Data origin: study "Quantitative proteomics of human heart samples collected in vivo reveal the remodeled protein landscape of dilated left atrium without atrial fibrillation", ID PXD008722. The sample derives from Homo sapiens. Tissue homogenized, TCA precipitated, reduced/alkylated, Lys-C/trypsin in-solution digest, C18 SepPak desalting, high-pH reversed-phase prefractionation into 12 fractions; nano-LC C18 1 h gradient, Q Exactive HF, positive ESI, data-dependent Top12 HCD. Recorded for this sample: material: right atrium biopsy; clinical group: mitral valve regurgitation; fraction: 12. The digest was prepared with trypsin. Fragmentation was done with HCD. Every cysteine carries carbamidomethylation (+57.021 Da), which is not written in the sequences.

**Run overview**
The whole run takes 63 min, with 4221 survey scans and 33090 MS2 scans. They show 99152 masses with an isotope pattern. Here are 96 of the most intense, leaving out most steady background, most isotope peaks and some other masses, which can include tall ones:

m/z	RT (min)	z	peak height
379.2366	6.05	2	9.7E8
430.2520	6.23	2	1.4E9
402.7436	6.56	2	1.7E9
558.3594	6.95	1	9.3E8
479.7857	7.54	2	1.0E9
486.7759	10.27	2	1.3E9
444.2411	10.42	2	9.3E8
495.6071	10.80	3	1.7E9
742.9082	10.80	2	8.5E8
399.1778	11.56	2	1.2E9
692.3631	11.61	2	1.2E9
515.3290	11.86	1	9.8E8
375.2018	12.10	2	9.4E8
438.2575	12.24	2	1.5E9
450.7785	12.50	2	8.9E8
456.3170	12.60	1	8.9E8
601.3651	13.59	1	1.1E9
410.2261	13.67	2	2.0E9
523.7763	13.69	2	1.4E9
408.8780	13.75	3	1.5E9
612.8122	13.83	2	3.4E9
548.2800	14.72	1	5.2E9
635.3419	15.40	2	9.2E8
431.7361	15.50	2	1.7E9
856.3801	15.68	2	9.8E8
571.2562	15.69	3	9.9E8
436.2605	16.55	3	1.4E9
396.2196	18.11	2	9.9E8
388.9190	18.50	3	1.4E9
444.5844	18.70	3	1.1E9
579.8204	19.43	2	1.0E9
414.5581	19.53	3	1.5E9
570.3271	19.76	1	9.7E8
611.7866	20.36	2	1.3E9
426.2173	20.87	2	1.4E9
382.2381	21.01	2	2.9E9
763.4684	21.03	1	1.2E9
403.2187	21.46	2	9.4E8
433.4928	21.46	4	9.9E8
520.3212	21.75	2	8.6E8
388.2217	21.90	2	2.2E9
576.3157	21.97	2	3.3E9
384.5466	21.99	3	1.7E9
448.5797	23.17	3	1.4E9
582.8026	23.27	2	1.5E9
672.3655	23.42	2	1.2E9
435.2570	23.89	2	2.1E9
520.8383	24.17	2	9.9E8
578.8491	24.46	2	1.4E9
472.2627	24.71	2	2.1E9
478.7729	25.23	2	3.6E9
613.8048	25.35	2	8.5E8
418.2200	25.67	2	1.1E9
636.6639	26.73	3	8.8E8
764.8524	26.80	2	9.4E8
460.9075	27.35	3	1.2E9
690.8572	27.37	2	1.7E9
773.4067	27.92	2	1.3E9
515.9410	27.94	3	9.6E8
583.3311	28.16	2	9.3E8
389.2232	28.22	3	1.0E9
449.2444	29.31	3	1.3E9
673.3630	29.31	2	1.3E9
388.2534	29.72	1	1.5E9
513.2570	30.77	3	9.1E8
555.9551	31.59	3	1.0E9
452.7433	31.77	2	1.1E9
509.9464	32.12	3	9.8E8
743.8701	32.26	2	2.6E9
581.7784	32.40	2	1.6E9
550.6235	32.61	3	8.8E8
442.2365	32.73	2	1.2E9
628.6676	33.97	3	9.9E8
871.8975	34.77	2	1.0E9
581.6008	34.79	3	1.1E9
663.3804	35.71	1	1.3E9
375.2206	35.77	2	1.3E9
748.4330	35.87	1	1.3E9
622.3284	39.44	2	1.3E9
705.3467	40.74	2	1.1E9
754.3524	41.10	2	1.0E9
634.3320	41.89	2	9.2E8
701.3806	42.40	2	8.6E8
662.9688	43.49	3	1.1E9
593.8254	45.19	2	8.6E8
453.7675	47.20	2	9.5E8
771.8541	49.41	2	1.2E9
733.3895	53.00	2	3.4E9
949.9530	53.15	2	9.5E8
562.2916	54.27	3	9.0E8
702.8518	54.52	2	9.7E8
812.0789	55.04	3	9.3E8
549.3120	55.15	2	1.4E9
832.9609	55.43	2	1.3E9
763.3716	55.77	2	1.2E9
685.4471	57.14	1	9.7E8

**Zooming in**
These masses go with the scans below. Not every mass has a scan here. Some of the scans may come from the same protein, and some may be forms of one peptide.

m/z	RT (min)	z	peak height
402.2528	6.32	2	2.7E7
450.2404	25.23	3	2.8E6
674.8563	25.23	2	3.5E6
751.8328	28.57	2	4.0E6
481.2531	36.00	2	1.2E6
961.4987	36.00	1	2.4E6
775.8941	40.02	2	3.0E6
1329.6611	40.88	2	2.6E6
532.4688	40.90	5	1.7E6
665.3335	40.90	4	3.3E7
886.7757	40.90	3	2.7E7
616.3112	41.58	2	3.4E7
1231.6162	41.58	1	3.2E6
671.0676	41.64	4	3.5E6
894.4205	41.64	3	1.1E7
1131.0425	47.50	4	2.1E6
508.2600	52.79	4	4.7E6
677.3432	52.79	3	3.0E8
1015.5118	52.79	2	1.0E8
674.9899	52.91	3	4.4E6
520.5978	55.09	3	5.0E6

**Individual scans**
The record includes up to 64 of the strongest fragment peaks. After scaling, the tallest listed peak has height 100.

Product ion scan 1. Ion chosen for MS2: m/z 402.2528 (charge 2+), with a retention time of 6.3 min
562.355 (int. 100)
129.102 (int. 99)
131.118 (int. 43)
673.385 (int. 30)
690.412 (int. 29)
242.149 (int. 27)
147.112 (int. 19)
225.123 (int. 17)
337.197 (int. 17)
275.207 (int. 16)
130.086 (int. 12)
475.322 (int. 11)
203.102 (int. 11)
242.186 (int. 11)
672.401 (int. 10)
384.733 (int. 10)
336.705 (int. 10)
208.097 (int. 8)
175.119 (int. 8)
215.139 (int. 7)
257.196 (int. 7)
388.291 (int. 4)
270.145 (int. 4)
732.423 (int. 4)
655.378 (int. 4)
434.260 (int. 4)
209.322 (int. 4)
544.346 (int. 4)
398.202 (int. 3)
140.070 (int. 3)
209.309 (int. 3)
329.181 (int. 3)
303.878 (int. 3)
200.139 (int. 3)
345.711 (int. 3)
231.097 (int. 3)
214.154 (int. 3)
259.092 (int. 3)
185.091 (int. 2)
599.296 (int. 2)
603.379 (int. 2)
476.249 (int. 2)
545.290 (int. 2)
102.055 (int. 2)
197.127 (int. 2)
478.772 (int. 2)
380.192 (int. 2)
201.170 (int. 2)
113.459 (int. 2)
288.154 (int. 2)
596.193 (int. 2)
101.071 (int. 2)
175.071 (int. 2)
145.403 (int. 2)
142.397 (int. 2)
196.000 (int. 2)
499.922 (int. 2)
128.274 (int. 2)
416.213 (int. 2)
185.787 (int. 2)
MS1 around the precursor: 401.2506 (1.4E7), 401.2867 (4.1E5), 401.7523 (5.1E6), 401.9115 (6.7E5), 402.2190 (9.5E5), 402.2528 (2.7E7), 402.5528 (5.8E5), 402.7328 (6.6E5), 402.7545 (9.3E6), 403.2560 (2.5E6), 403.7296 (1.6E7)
Peptide call: LQSSLKK
P(correct): 99%
Peak labels: {"y5": 562.355, "y1-H2O": 129.102, "y6-NH3": 673.385, "y6": 690.412, "b2": 242.149, "y1": 147.112, "b2-NH3": 225.123, "y6-NH3 2+": 337.197, "y2": 275.207, "y1-NH3": 130.086, "y4": 475.322, "internal LK": 242.186, "y6-H2O": 672.401, "y6-H2O 2+": 336.705, "y2-H2O": 257.196, "y3": 388.291, "internal SSL-H2O": 270.145, "y5-H2O": 544.346, "b4-H2O": 398.202, "b3": 329.181, "y6 2+": 345.711, "a2": 214.154, "internal SSL": 288.154, "imm(Q)": 101.071, "internal SS": 175.071, "b4": 416.213}

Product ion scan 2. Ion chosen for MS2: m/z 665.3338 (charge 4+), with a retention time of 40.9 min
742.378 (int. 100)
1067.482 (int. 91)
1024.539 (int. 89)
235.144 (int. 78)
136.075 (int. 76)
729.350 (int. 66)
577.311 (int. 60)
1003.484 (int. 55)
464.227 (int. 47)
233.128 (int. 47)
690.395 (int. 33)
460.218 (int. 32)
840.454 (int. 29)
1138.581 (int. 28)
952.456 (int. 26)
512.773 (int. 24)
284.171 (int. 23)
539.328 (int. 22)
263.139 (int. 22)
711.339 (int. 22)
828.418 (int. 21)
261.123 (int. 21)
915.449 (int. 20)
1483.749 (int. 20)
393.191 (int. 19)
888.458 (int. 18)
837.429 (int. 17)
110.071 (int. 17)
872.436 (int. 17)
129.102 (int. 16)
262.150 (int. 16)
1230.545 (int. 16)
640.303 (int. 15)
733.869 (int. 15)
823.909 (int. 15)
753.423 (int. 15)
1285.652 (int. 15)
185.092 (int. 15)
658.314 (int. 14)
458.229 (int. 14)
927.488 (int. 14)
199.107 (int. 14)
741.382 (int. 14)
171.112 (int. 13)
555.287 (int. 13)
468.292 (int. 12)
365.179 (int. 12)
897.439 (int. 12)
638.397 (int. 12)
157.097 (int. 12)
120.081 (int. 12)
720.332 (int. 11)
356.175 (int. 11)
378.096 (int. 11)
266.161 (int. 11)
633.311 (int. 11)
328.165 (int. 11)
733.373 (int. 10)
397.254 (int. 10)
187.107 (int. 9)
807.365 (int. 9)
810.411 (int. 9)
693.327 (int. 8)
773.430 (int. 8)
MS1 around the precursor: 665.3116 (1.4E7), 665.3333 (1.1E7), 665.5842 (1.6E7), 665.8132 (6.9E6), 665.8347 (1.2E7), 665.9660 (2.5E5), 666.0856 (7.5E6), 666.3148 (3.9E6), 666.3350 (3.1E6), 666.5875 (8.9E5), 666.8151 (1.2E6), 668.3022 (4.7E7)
Peptide call: SSKGGPGSAVSPYPTFNPSSDVAALHK
P(correct): 99%
Peak labels: {"y14 2+": 742.378, "y10": 1024.539, "imm(Y)": 136.075, "b9": 729.350, "internal PY-CO": 233.128, "internal PTFN": 460.218, "y8": 840.454, "y11": 1138.581, "y10 2+": 512.773, "y2": 284.171, "y5": 539.328, "b9-H2O": 711.339, "b10": 828.418, "internal PY": 261.123, "b11": 915.449, "y14": 1483.749, "imm(H)": 110.071, "y16 2+": 872.436, "y1-H2O": 129.102, "b8-H2O": 640.303, "y14-NH3 2+": 733.869, "y15 2+": 823.909, "y7": 753.423, "y12": 1285.652, "internal SP": 185.092, "b8": 658.314, "b11 2+": 458.229, "y9": 927.488, "internal PT": 199.107, "internal AV": 171.112, "y4": 468.292, "b9 2+": 365.179, "b11-H2O": 897.439, "y6": 638.397, "internal SP-CO": 157.097, "imm(F)": 120.081, "internal PYPTFN": 720.332, "b9-H2O 2+": 356.175, "y2-H2O": 266.161, "y14-H2O 2+": 733.373, "y3": 397.254, "internal VS": 187.107, "b10-H2O": 810.411}
Probably co-isolated: VYDDM(ox)ILAMSR (2+), giving y2 262.150, b2 263.139, y3 393.191, y4 464.227, y5 577.311, y6 690.395, y7 837.429, y8 952.456, y9 1067.482, y10 1230.545

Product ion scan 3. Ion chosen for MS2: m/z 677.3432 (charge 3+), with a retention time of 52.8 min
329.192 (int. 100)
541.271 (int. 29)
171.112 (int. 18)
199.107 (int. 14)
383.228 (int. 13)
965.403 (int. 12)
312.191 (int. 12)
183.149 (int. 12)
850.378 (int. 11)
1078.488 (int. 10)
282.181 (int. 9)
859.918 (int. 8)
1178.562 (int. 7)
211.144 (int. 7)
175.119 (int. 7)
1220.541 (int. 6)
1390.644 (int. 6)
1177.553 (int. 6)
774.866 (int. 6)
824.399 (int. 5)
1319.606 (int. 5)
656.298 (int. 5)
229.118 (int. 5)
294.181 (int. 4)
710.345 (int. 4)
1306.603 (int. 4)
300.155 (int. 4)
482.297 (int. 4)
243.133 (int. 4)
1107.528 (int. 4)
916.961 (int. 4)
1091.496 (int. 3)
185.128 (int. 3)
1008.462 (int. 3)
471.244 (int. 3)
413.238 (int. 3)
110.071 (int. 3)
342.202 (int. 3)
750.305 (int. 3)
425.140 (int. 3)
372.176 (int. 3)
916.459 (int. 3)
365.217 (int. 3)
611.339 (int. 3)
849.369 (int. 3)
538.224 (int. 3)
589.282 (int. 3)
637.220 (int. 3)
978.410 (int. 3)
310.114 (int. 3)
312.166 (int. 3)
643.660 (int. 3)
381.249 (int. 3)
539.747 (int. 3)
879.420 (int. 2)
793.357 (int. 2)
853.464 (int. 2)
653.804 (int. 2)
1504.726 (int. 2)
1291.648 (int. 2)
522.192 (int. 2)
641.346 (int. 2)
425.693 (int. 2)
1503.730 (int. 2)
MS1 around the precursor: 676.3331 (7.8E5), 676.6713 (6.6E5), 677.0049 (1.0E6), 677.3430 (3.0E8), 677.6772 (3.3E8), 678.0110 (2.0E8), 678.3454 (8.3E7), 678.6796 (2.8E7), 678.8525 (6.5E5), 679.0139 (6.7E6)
Peptide call: TPLAVELEVLDGHDPDPGR
P(correct): 99%
Peak labels: {"y3": 329.192, "y5": 541.271, "a2": 171.112, "b2": 199.107, "b4": 383.228, "y9": 965.403, "b3": 312.191, "internal PL-CO": 183.149, "y8": 850.378, "y10": 1078.488, "internal PLA": 282.181, "y16 2+": 859.918, "y11 isotope": 1178.562, "internal PL": 211.144, "y1": 175.119, "y11": 1177.553, "y14 2+": 774.866, "y15 2+": 824.399, "y6": 656.298, "internal VE": 229.118, "b3-H2O": 294.181, "y13 2+": 710.345, "y12": 1306.603, "internal AVE": 300.155, "b5": 482.297, "internal EL": 243.133, "y17 2+ isotope": 916.961, "internal LA": 185.128, "internal VELE": 471.244, "internal LAVE": 413.238, "imm(H)": 110.071, "internal VEL": 342.202, "internal DGHD": 425.140, "internal ELE": 372.176, "y17 2+": 916.459, "b4-H2O": 365.217, "b6": 611.339, "y11 2+": 589.282, "internal DGH": 310.114, "y3-NH3": 312.166, "y18 3+": 643.660, "internal PLAV": 381.249, "y10 2+": 539.747, "y7": 793.357, "b8": 853.464, "y12 2+": 653.804, "y8 2+": 425.693}

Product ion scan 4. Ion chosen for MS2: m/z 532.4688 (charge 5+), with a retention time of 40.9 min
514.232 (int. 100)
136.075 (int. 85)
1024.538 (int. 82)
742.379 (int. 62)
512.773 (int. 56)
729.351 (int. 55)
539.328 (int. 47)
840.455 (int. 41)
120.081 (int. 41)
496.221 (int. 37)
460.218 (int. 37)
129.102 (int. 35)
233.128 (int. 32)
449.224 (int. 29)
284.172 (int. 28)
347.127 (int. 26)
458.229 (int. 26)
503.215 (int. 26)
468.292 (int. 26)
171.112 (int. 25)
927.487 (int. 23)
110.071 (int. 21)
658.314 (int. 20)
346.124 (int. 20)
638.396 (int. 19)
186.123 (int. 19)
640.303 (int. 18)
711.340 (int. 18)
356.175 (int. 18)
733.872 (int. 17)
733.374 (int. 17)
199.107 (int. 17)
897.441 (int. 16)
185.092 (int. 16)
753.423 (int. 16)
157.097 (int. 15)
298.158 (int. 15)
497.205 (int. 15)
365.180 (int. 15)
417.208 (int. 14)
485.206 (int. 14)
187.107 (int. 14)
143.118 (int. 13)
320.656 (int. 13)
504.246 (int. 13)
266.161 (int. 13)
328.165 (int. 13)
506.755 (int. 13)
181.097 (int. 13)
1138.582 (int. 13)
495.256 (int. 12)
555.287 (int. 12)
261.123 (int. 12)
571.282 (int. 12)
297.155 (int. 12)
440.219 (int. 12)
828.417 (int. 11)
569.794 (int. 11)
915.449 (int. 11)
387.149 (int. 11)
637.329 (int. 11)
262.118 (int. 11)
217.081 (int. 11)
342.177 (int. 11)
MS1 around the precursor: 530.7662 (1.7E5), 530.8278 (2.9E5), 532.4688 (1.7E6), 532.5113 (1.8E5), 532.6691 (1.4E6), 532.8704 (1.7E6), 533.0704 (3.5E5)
The same neutral mass as scan 2, at another charge and at about the same time. Recurring here: that scan's y6, y7, y8, y9, y10, y10 2+, y11 and y14 2+.
Peptide call: SSKGGPGSAVSPYPTFNPSSDVAALHK
P(correct): 99%
Peak labels: {"imm(Y)": 136.075, "y10": 1024.538, "y14 2+": 742.379, "y10 2+": 512.773, "b9": 729.351, "y5": 539.328, "y8": 840.455, "imm(F)": 120.081, "internal PTFN": 460.218, "y1-H2O": 129.102, "internal PY-CO": 233.128, "b11-H2O 2+": 449.224, "y2": 284.172, "b11 2+": 458.229, "y4": 468.292, "internal AV": 171.112, "y9": 927.487, "imm(H)": 110.071, "b8": 658.314, "y6": 638.396, "internal KG": 186.123, "b8-H2O": 640.303, "b9-H2O": 711.340, "b9-H2O 2+": 356.175, "y14-NH3 2+": 733.872, "y14-H2O 2+": 733.374, "internal PT": 199.107, "b11-H2O": 897.441, "internal SP": 185.092, "y7": 753.423, "internal SP-CO": 157.097, "b9 2+": 365.180, "b5": 417.208, "internal VS": 187.107, "internal AV-CO": 143.118, "b8-H2O 2+": 320.656, "y2-H2O": 266.161, "b12 2+": 506.755, "internal PT-H2O": 181.097, "y11": 1138.582, "y14 3+": 495.256, "internal PY": 261.123, "b7": 571.282, "b10": 828.417, "y11 2+": 569.794, "b11": 915.449, "internal PSSD": 387.149, "internal FN": 262.118, "b4-H2O": 342.177}

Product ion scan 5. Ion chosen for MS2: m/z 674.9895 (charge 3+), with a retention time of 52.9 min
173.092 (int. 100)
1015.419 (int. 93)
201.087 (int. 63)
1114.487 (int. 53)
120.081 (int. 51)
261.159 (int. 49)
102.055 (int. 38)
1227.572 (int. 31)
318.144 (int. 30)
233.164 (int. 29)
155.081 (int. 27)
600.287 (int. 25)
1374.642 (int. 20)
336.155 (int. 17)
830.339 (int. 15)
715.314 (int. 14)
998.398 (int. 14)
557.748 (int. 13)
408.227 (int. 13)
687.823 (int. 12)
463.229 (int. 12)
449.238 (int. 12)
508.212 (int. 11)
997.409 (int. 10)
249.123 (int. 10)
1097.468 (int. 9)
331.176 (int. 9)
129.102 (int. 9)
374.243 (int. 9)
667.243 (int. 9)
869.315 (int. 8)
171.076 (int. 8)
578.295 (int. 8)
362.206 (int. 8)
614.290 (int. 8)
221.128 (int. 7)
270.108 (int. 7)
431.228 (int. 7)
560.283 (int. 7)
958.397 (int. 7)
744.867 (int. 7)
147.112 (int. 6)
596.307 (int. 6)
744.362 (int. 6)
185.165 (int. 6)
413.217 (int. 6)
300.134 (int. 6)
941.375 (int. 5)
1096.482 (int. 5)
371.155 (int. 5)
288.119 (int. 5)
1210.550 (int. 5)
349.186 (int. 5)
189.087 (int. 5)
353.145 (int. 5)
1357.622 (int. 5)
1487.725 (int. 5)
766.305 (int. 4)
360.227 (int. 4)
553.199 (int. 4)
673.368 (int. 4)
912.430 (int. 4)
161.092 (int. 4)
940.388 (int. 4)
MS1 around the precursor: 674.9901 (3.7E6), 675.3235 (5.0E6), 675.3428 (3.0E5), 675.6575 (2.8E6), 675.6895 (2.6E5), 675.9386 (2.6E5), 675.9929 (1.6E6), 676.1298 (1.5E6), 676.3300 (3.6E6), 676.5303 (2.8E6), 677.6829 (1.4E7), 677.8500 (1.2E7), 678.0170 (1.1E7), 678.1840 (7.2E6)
Peptide call: AESTFLFLVGQDDHNW(ox)K
P(correct): 90%
Peak labels: {"a2": 173.092, "y8": 1015.419, "b2": 201.087, "y9": 1114.487, "imm(F)": 120.081, "internal FL": 261.159, "imm(E)": 102.055, "y10": 1227.572, "internal STF-H2O": 318.144, "internal FL-CO": 233.164, "y4": 600.287, "y11": 1374.642, "internal STF": 336.155, "y6": 830.339, "y5": 715.314, "y8-NH3": 998.398, "y9 2+": 557.748, "internal FLF": 408.227, "y11 2+": 687.823, "y3": 463.229, "internal STFL": 449.238, "y8 2+": 508.212, "y8-H2O": 997.409, "internal TF": 249.123, "y9-NH3": 1097.468, "y2-H2O": 331.176, "y1-H2O": 129.102, "internal LFL": 374.243, "internal ST-H2O": 171.076, "internal TFL": 362.206, "y10 2+": 614.290, "internal TF-CO": 221.128, "b3-H2O": 270.108, "y7": 958.397, "y12 2+ isotope": 744.867, "y1": 147.112, "y12 2+": 744.362, "y7-NH3": 941.375, "y9-H2O": 1096.482, "b4-H2O": 371.155, "b3": 288.119, "y10-NH3": 1210.550, "y2": 349.186, "internal ST": 189.087, "y11-NH3": 1357.622, "y12": 1487.725, "internal FLV": 360.227, "internal ST-CO": 161.092, "y7-H2O": 940.388}

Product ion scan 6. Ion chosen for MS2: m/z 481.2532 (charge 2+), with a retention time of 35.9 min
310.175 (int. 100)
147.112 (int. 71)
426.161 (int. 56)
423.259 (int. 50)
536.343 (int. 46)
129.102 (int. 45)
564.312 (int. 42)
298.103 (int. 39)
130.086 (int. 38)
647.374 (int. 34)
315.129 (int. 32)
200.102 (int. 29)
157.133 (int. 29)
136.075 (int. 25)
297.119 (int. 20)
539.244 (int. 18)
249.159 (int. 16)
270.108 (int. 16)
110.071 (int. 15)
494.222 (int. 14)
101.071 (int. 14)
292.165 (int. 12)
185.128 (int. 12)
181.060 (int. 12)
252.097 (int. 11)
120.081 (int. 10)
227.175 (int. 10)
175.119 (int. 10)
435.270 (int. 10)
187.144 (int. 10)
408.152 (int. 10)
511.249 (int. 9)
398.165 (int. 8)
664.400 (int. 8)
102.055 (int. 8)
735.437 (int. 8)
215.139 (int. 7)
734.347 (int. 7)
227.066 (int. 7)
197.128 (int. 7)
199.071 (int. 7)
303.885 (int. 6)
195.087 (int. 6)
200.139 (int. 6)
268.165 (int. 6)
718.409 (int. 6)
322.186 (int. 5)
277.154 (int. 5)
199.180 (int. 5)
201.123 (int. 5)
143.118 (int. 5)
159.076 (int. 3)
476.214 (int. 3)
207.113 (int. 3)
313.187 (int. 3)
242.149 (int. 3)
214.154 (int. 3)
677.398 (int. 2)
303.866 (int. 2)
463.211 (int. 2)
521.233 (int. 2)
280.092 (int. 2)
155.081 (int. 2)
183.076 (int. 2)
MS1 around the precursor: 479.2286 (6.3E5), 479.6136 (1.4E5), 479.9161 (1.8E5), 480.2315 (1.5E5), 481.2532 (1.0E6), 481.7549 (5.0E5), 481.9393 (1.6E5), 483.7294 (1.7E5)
Peptide call: (pyro)-QDAQILYK
P(correct): 99%
Peak labels: {"y2": 310.175, "y1": 147.112, "b4": 426.161, "y3": 423.259, "y4": 536.343, "y1-H2O": 129.102, "b3": 298.103, "y1-NH3": 130.086, "y5-NH3": 647.374, "internal DAQ": 315.129, "internal AQ": 200.102, "imm(Y)": 136.075, "b5": 539.244, "internal LY-CO": 249.159, "a3": 270.108, "imm(Q)": 101.071, "y2-H2O": 292.165, "internal IL": 227.175, "b4-H2O": 408.152, "a5": 511.249, "a4": 398.165, "y5": 664.400, "y6": 735.437, "b2": 227.066, "a2": 199.071, "y6-NH3": 718.409, "internal LY": 277.154, "internal IL-CO": 199.180, "internal AQI": 313.187, "internal QI": 242.149, "internal QI-CO": 214.154, "b5-H2O": 521.233, "b3-H2O": 280.092}

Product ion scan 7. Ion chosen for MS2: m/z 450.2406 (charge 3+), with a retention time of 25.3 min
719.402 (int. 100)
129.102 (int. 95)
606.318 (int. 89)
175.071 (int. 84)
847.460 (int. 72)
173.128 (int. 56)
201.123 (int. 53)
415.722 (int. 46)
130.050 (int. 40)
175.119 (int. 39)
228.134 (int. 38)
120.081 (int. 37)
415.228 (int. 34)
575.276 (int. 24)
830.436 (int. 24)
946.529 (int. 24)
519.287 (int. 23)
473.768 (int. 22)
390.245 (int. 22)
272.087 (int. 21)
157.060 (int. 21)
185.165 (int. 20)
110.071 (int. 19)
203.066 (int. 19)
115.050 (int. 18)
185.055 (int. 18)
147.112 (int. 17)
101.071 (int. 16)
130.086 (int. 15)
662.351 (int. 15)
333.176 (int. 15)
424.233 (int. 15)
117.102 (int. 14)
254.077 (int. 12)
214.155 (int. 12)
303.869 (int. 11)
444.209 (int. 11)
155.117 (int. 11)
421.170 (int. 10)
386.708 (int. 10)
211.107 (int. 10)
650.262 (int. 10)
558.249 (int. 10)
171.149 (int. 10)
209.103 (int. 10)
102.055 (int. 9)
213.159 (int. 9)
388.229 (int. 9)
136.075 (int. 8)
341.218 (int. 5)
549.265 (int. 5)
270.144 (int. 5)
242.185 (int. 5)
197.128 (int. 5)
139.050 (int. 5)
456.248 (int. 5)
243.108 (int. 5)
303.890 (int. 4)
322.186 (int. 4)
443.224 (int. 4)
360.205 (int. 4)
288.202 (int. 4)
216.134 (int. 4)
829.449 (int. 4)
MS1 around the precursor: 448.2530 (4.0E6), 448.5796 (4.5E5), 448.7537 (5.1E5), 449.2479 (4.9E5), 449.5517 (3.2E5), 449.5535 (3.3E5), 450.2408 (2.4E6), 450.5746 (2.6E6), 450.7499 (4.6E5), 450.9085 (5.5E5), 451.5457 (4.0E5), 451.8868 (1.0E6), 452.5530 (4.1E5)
Peptide call: DSSLVQLSESKR
P(correct): 99%
Peak labels: {"y6": 719.402, "y5": 606.318, "a2": 175.071, "y7": 847.460, "internal SL-CO": 173.128, "internal SL": 201.123, "y7-NH3 2+": 415.722, "y1": 175.119, "internal VQ": 228.134, "y7-H2O 2+": 415.228, "y8": 946.529, "y4": 519.287, "y8 2+": 473.768, "y3": 390.245, "b3-H2O": 272.087, "internal LV-CO": 185.165, "b2": 203.066, "b2-H2O": 185.055, "imm(Q)": 101.071, "y7 2+": 424.233, "imm(E)": 102.055, "internal LV": 213.159, "internal LVQ": 341.218, "y6 2+": 360.205, "internal SK": 216.134, "y7-H2O": 829.449}

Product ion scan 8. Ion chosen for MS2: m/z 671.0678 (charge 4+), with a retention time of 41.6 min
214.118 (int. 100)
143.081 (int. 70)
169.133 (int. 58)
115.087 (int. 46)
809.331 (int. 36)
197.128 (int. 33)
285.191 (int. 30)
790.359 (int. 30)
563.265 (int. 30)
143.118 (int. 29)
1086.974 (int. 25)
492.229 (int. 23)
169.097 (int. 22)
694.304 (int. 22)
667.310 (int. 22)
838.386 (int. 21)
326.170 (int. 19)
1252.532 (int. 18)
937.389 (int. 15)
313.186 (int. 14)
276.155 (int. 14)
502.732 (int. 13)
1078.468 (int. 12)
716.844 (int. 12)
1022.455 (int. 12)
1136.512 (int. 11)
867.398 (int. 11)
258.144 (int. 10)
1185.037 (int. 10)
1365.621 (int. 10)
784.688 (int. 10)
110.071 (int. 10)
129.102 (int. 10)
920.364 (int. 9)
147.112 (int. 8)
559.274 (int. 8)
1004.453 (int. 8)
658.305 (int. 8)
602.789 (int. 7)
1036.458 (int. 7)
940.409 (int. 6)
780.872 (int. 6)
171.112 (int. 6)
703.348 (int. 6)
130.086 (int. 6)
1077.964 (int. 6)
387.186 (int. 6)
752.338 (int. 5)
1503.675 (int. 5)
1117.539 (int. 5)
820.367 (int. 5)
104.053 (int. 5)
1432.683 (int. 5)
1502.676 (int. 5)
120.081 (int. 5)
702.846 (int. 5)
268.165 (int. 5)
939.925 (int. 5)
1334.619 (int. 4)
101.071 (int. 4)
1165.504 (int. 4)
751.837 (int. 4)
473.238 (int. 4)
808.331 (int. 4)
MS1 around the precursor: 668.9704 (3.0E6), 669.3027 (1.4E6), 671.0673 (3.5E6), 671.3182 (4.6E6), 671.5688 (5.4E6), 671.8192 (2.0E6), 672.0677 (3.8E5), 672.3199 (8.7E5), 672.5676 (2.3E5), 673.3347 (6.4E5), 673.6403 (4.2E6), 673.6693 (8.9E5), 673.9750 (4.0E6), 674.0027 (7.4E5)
Peptide call: AAAVPVEFQEHHLSEVQN(deam)MASEEK
P(correct): 98%
Peak labels: {"b3": 214.118, "b2": 143.081, "internal VP-CO": 169.133, "a2": 115.087, "y7": 809.331, "internal VP": 197.128, "a4": 285.191, "y20 3+": 790.359, "y5": 563.265, "internal AV-CO": 143.118, "y18 2+": 1086.974, "y4": 492.229, "y6": 694.304, "internal PVE": 326.170, "y11": 1252.532, "y8": 937.389, "b4": 313.186, "y2": 276.155, "y18-NH3 2+": 1078.468, "y17 2+": 1022.455, "y19 2+": 1136.512, "y2-H2O": 258.144, "y20 2+": 1185.037, "y12": 1365.621, "imm(H)": 110.071, "y1-H2O": 129.102, "y8-NH3": 920.364, "y1": 147.112, "y9": 1036.458, "y16-NH3 2+": 940.409, "internal AV": 171.112, "y1-NH3": 130.086, "y18-H2O 2+": 1077.964, "y3-H2O": 387.186, "y13 2+ isotope": 752.338, "y13 isotope": 1503.675, "y14 2+": 820.367, "imm(M)": 104.053, "y13": 1502.676, "imm(F)": 120.081, "internal AVP": 268.165, "imm(Q)": 101.071, "y10": 1165.504, "y13 2+": 751.837, "internal PVEF": 473.238}

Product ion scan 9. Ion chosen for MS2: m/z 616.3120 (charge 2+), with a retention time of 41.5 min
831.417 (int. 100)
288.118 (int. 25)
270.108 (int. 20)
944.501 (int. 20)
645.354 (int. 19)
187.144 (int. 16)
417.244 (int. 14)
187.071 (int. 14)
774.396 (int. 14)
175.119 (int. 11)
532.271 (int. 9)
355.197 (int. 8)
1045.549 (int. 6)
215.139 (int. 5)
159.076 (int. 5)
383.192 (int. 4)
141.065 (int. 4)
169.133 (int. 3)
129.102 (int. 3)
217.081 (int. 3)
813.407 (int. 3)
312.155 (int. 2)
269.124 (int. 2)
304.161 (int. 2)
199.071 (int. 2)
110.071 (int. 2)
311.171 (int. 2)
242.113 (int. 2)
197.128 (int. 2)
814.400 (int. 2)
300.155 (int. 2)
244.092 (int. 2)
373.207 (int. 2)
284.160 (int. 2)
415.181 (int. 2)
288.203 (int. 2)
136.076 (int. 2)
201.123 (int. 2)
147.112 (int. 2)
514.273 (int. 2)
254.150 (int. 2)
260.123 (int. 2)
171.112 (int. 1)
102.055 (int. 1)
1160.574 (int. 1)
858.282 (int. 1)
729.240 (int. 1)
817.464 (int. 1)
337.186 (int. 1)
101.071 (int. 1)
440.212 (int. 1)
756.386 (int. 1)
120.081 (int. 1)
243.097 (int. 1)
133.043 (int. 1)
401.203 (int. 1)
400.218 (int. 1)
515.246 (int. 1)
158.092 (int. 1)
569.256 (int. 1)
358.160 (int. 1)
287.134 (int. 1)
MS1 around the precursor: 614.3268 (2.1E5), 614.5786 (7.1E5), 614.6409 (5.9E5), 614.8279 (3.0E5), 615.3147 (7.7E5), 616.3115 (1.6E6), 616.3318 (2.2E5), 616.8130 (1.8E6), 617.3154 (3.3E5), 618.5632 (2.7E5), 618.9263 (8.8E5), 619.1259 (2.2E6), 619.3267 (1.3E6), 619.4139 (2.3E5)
Peptide call: ADTLGELDLER
P(correct): 99%
Peak labels: {"y7": 831.417, "b3": 288.118, "b3-H2O": 270.108, "y8": 944.501, "y5": 645.354, "internal TL-CO": 187.144, "y3": 417.244, "b2": 187.071, "y6": 774.396, "y1": 175.119, "y4": 532.271, "y9": 1045.549, "internal TL": 215.139, "a2": 159.076, "b4-H2O": 383.192, "internal DT": 217.081, "y7-H2O": 813.407, "y2": 304.161, "internal DT-H2O": 199.071, "internal TL-H2O": 197.128, "internal LGE": 300.155, "a4": 373.207, "internal GELD": 415.181, "y9-H2O 2+": 514.273, "a3": 260.123, "internal LG": 171.112, "imm(E)": 102.055, "y10": 1160.574, "b5-H2O": 440.212, "y6-H2O": 756.386, "b4": 401.203, "y3-NH3": 400.218, "y4-NH3": 515.246, "y1-NH3": 158.092, "b6-H2O": 569.256, "internal ELD": 358.160, "y2-NH3": 287.134}

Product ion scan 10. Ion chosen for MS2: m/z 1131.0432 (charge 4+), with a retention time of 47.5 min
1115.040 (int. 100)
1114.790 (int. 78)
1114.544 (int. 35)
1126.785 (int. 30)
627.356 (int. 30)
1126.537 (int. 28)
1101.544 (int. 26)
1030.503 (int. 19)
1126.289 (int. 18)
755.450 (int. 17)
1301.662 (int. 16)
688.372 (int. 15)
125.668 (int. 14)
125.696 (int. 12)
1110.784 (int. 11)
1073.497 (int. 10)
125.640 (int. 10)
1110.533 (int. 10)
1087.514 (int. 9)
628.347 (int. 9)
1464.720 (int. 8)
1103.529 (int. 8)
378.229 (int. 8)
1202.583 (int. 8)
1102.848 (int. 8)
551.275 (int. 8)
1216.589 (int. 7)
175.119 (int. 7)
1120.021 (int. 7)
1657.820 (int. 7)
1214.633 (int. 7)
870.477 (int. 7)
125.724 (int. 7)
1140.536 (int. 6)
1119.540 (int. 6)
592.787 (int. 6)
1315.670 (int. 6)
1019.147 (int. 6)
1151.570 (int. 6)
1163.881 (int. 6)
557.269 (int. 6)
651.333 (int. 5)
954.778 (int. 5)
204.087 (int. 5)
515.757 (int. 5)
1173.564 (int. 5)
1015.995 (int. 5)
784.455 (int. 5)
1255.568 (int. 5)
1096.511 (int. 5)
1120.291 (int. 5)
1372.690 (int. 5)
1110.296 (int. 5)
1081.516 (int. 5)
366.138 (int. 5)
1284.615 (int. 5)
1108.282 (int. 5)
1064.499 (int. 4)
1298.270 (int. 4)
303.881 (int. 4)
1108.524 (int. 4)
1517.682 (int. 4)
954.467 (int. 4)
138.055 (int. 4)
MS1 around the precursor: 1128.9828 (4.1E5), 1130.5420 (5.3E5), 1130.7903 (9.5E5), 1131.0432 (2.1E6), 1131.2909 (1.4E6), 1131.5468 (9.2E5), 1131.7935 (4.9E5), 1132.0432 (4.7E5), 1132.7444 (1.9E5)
Peptide call: ALCDRDVTVTAIGIGDM(ox)FHEKHESENLYSIACDKPQQVR picked at isotope +2
P(correct): 98%
Peak labels: {"precursor-CH4SO 4+ 2nd isotope": 1115.040, "precursor-CH4SO 4+ isotope": 1114.790, "precursor-CH4SO 4+": 1114.544, "precursor-NH3 4+ 2nd isotope": 1126.785, "y5": 627.356, "precursor-NH3 4+ isotope": 1126.537, "y9": 1101.544, "b9": 1030.503, "precursor-NH3 4+": 1126.289, "y6": 755.450, "y11": 1301.662, "b28 3+": 1073.497, "y18 2+": 1087.514, "y12": 1464.720, "y6 2+": 378.229, "b11": 1202.583, "y9 2+": 551.275, "y1": 175.119, "b16": 1657.820, "y10": 1214.633, "y7": 870.477, "b11-H2O 2+": 592.787, "b12": 1315.670, "b27 3+": 1019.147, "y19 2+": 1151.570, "b31 3+": 1163.881, "b10-H2O 2+": 557.269, "y11 2+": 651.333, "y23 3+": 954.778, "b9 2+": 515.757, "b21 2+": 1173.564, "b33 3+": 1255.568, "b13": 1372.690, "y21 2+": 1284.615, "b34 3+": 1298.270, "y25 2+": 1517.682, "y16 2+": 954.467}

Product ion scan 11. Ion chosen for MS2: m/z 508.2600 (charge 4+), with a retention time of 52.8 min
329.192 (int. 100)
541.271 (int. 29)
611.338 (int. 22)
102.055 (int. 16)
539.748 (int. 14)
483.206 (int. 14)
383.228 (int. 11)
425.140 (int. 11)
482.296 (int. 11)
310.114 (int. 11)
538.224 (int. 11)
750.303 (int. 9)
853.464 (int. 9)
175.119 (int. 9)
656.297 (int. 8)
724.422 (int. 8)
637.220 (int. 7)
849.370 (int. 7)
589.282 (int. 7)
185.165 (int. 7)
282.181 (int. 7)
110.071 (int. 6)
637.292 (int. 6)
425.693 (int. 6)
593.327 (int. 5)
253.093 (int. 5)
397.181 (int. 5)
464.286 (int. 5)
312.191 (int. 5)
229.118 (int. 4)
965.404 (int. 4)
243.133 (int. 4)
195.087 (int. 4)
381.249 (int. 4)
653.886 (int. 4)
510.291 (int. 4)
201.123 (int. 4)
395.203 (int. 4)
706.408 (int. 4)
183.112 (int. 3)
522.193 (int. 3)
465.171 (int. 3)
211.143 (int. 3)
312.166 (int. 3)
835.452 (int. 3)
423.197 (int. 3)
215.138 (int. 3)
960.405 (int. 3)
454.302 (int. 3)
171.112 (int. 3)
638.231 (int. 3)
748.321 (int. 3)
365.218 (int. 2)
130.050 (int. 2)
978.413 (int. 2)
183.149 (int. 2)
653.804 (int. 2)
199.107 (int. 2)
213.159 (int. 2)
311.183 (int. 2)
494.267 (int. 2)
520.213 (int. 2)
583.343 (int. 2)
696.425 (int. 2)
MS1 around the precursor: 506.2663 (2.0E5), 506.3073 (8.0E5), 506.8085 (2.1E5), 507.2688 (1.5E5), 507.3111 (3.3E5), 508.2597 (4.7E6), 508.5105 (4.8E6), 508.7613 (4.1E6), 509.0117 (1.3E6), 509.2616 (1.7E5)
The same neutral mass as scan 3, in a different charge state and at about the same time. Recurring here: scan 3's y3, y5, y6, y8 2+, y9, y10 2+, y11 2+ and y12 2+.
Peptide call: TPLAVELEVLDGHDPDPGR
P(correct): 99%
Peak labels: {"y3": 329.192, "y5": 541.271, "b6": 611.338, "imm(E)": 102.055, "y10 2+": 539.748, "y9 2+": 483.206, "b4": 383.228, "internal DGHD": 425.140, "b5": 482.296, "internal DGH": 310.114, "b8": 853.464, "y1": 175.119, "y6": 656.297, "b7": 724.422, "y11 2+": 589.282, "internal VL-CO": 185.165, "internal PLA": 282.181, "imm(H)": 110.071, "y8 2+": 425.693, "b6-H2O": 593.327, "internal HD": 253.093, "y7 2+": 397.181, "b5-H2O": 464.286, "b3": 312.191, "internal VE": 229.118, "y9": 965.404, "internal EL": 243.133, "internal GH": 195.087, "internal PLAV": 381.249, "internal PLAVE": 510.291, "internal VE-CO": 201.123, "b7-H2O": 706.408, "internal HDPD": 465.171, "internal PL": 211.143, "y3-NH3": 312.166, "b8-H2O": 835.452, "internal LDGH": 423.197, "internal EL-CO": 215.138, "a5": 454.302, "a2": 171.112, "b4-H2O": 365.218, "internal PL-CO": 183.149, "y12 2+": 653.804, "b2": 199.107, "internal VL": 213.159, "y3-H2O": 311.183, "a6": 583.343, "a7": 696.425}

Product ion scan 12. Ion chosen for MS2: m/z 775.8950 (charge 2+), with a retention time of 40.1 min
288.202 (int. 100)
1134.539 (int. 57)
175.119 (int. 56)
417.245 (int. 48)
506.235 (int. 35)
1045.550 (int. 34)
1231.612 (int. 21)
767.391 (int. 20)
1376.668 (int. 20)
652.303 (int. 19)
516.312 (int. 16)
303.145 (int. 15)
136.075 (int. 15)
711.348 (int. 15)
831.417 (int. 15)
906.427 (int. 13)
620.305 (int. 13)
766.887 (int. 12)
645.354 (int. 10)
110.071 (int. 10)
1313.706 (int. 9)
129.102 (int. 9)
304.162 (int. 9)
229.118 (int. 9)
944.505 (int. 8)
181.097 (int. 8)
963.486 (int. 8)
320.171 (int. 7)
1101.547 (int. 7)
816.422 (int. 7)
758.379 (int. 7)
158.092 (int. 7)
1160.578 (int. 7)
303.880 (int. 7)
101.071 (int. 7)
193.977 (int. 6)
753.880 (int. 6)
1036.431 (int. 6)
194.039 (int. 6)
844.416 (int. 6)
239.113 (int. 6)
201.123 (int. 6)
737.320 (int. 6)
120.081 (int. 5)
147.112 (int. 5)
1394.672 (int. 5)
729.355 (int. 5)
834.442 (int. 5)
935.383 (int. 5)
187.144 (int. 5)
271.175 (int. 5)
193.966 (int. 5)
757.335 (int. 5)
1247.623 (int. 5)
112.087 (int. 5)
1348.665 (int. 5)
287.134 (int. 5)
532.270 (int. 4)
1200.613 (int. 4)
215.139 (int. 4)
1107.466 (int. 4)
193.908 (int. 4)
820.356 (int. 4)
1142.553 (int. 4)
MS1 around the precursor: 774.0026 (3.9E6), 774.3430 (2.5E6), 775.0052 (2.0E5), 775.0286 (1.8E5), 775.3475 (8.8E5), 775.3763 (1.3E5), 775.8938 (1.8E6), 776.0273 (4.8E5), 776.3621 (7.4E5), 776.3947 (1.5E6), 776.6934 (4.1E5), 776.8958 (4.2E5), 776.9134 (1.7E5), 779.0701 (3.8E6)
Compared with scan 9, this peptide measures about 319.17 Da heavier. Shared peaks include scan 9's y2, y3, y4, y5, y7, y8, y9 and y10. Moved by the same mass: scan 9's b2 to 506.235 (b4 here).
Peptide call: YRADTLGELDLER
P(correct): 99%
Peak labels: {"b10": 1134.539, "y1": 175.119, "y3": 417.245, "b4": 506.235, "y9": 1045.550, "y11": 1231.612, "precursor-H2O 2+ isotope": 767.391, "b12": 1376.668, "b2-NH3": 303.145, "imm(Y)": 136.075, "y7": 831.417, "b8": 906.427, "precursor-H2O 2+": 766.887, "y5": 645.354, "y2": 304.162, "internal LD": 229.118, "y8": 944.505, "b2": 320.171, "y1-NH3": 158.092, "y10": 1160.578, "internal LD-CO": 201.123, "internal TL-CO": 187.144, "b11": 1247.623, "imm(R-NH3)": 112.087, "a12": 1348.665, "y2-NH3": 287.134, "y4": 532.270, "internal TL": 215.139}

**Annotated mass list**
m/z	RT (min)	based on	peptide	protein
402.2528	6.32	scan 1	LQSSLKK	BTF3L4
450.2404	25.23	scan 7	DSSLVQLSESKR	CALCOCO1
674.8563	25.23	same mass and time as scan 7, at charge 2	DSSLVQLSESKR	CALCOCO1
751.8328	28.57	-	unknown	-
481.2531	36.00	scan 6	(pyro)-QDAQILYK	ANXA3
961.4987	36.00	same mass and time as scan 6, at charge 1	(pyro)-QDAQILYK	ANXA3
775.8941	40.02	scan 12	YRADTLGELDLER	ACOT1 (or a close relative)
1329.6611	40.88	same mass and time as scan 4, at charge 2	SSKGGPGSAVSPYPTFNPSSDVAALHK	ANXA1
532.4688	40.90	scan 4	SSKGGPGSAVSPYPTFNPSSDVAALHK	ANXA1
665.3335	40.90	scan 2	SSKGGPGSAVSPYPTFNPSSDVAALHK	ANXA1
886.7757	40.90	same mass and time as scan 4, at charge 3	SSKGGPGSAVSPYPTFNPSSDVAALHK	ANXA1
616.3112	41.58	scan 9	ADTLGELDLER	ACOT1 (or a close relative)
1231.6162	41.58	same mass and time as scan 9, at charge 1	ADTLGELDLER	ACOT1 (or a close relative)
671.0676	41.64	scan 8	AAAVPVEFQEHHLSEVQN(deam)MASEEK	IDH3B
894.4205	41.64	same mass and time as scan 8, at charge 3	AAAVPVEFQEHHLSEVQN(deam)MASEEK	IDH3B
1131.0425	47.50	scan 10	ALCDRDVTVTAIGIGDM(ox)FHEKHESENLYSIACDKPQQVR picked at isotope +2	COL6A2
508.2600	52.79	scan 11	TPLAVELEVLDGHDPDPGR	ACOT1 (or a close relative)
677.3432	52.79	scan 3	TPLAVELEVLDGHDPDPGR	ACOT1 (or a close relative)
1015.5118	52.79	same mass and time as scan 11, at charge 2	TPLAVELEVLDGHDPDPGR	ACOT1 (or a close relative)
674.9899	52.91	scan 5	AESTFLFLVGQDDHNW(ox)K	ACOT1 (or a close relative)
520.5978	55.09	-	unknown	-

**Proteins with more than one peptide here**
- Scans 3, 5, 9, 11 and 12: 4 peptides of Acyl-coenzyme A thioesterase 1 (ACOT1, Q86TX2). These scans cover residues 52-64, 100-118 and 314-330 of its 421 residues. Each could also come from a close relative.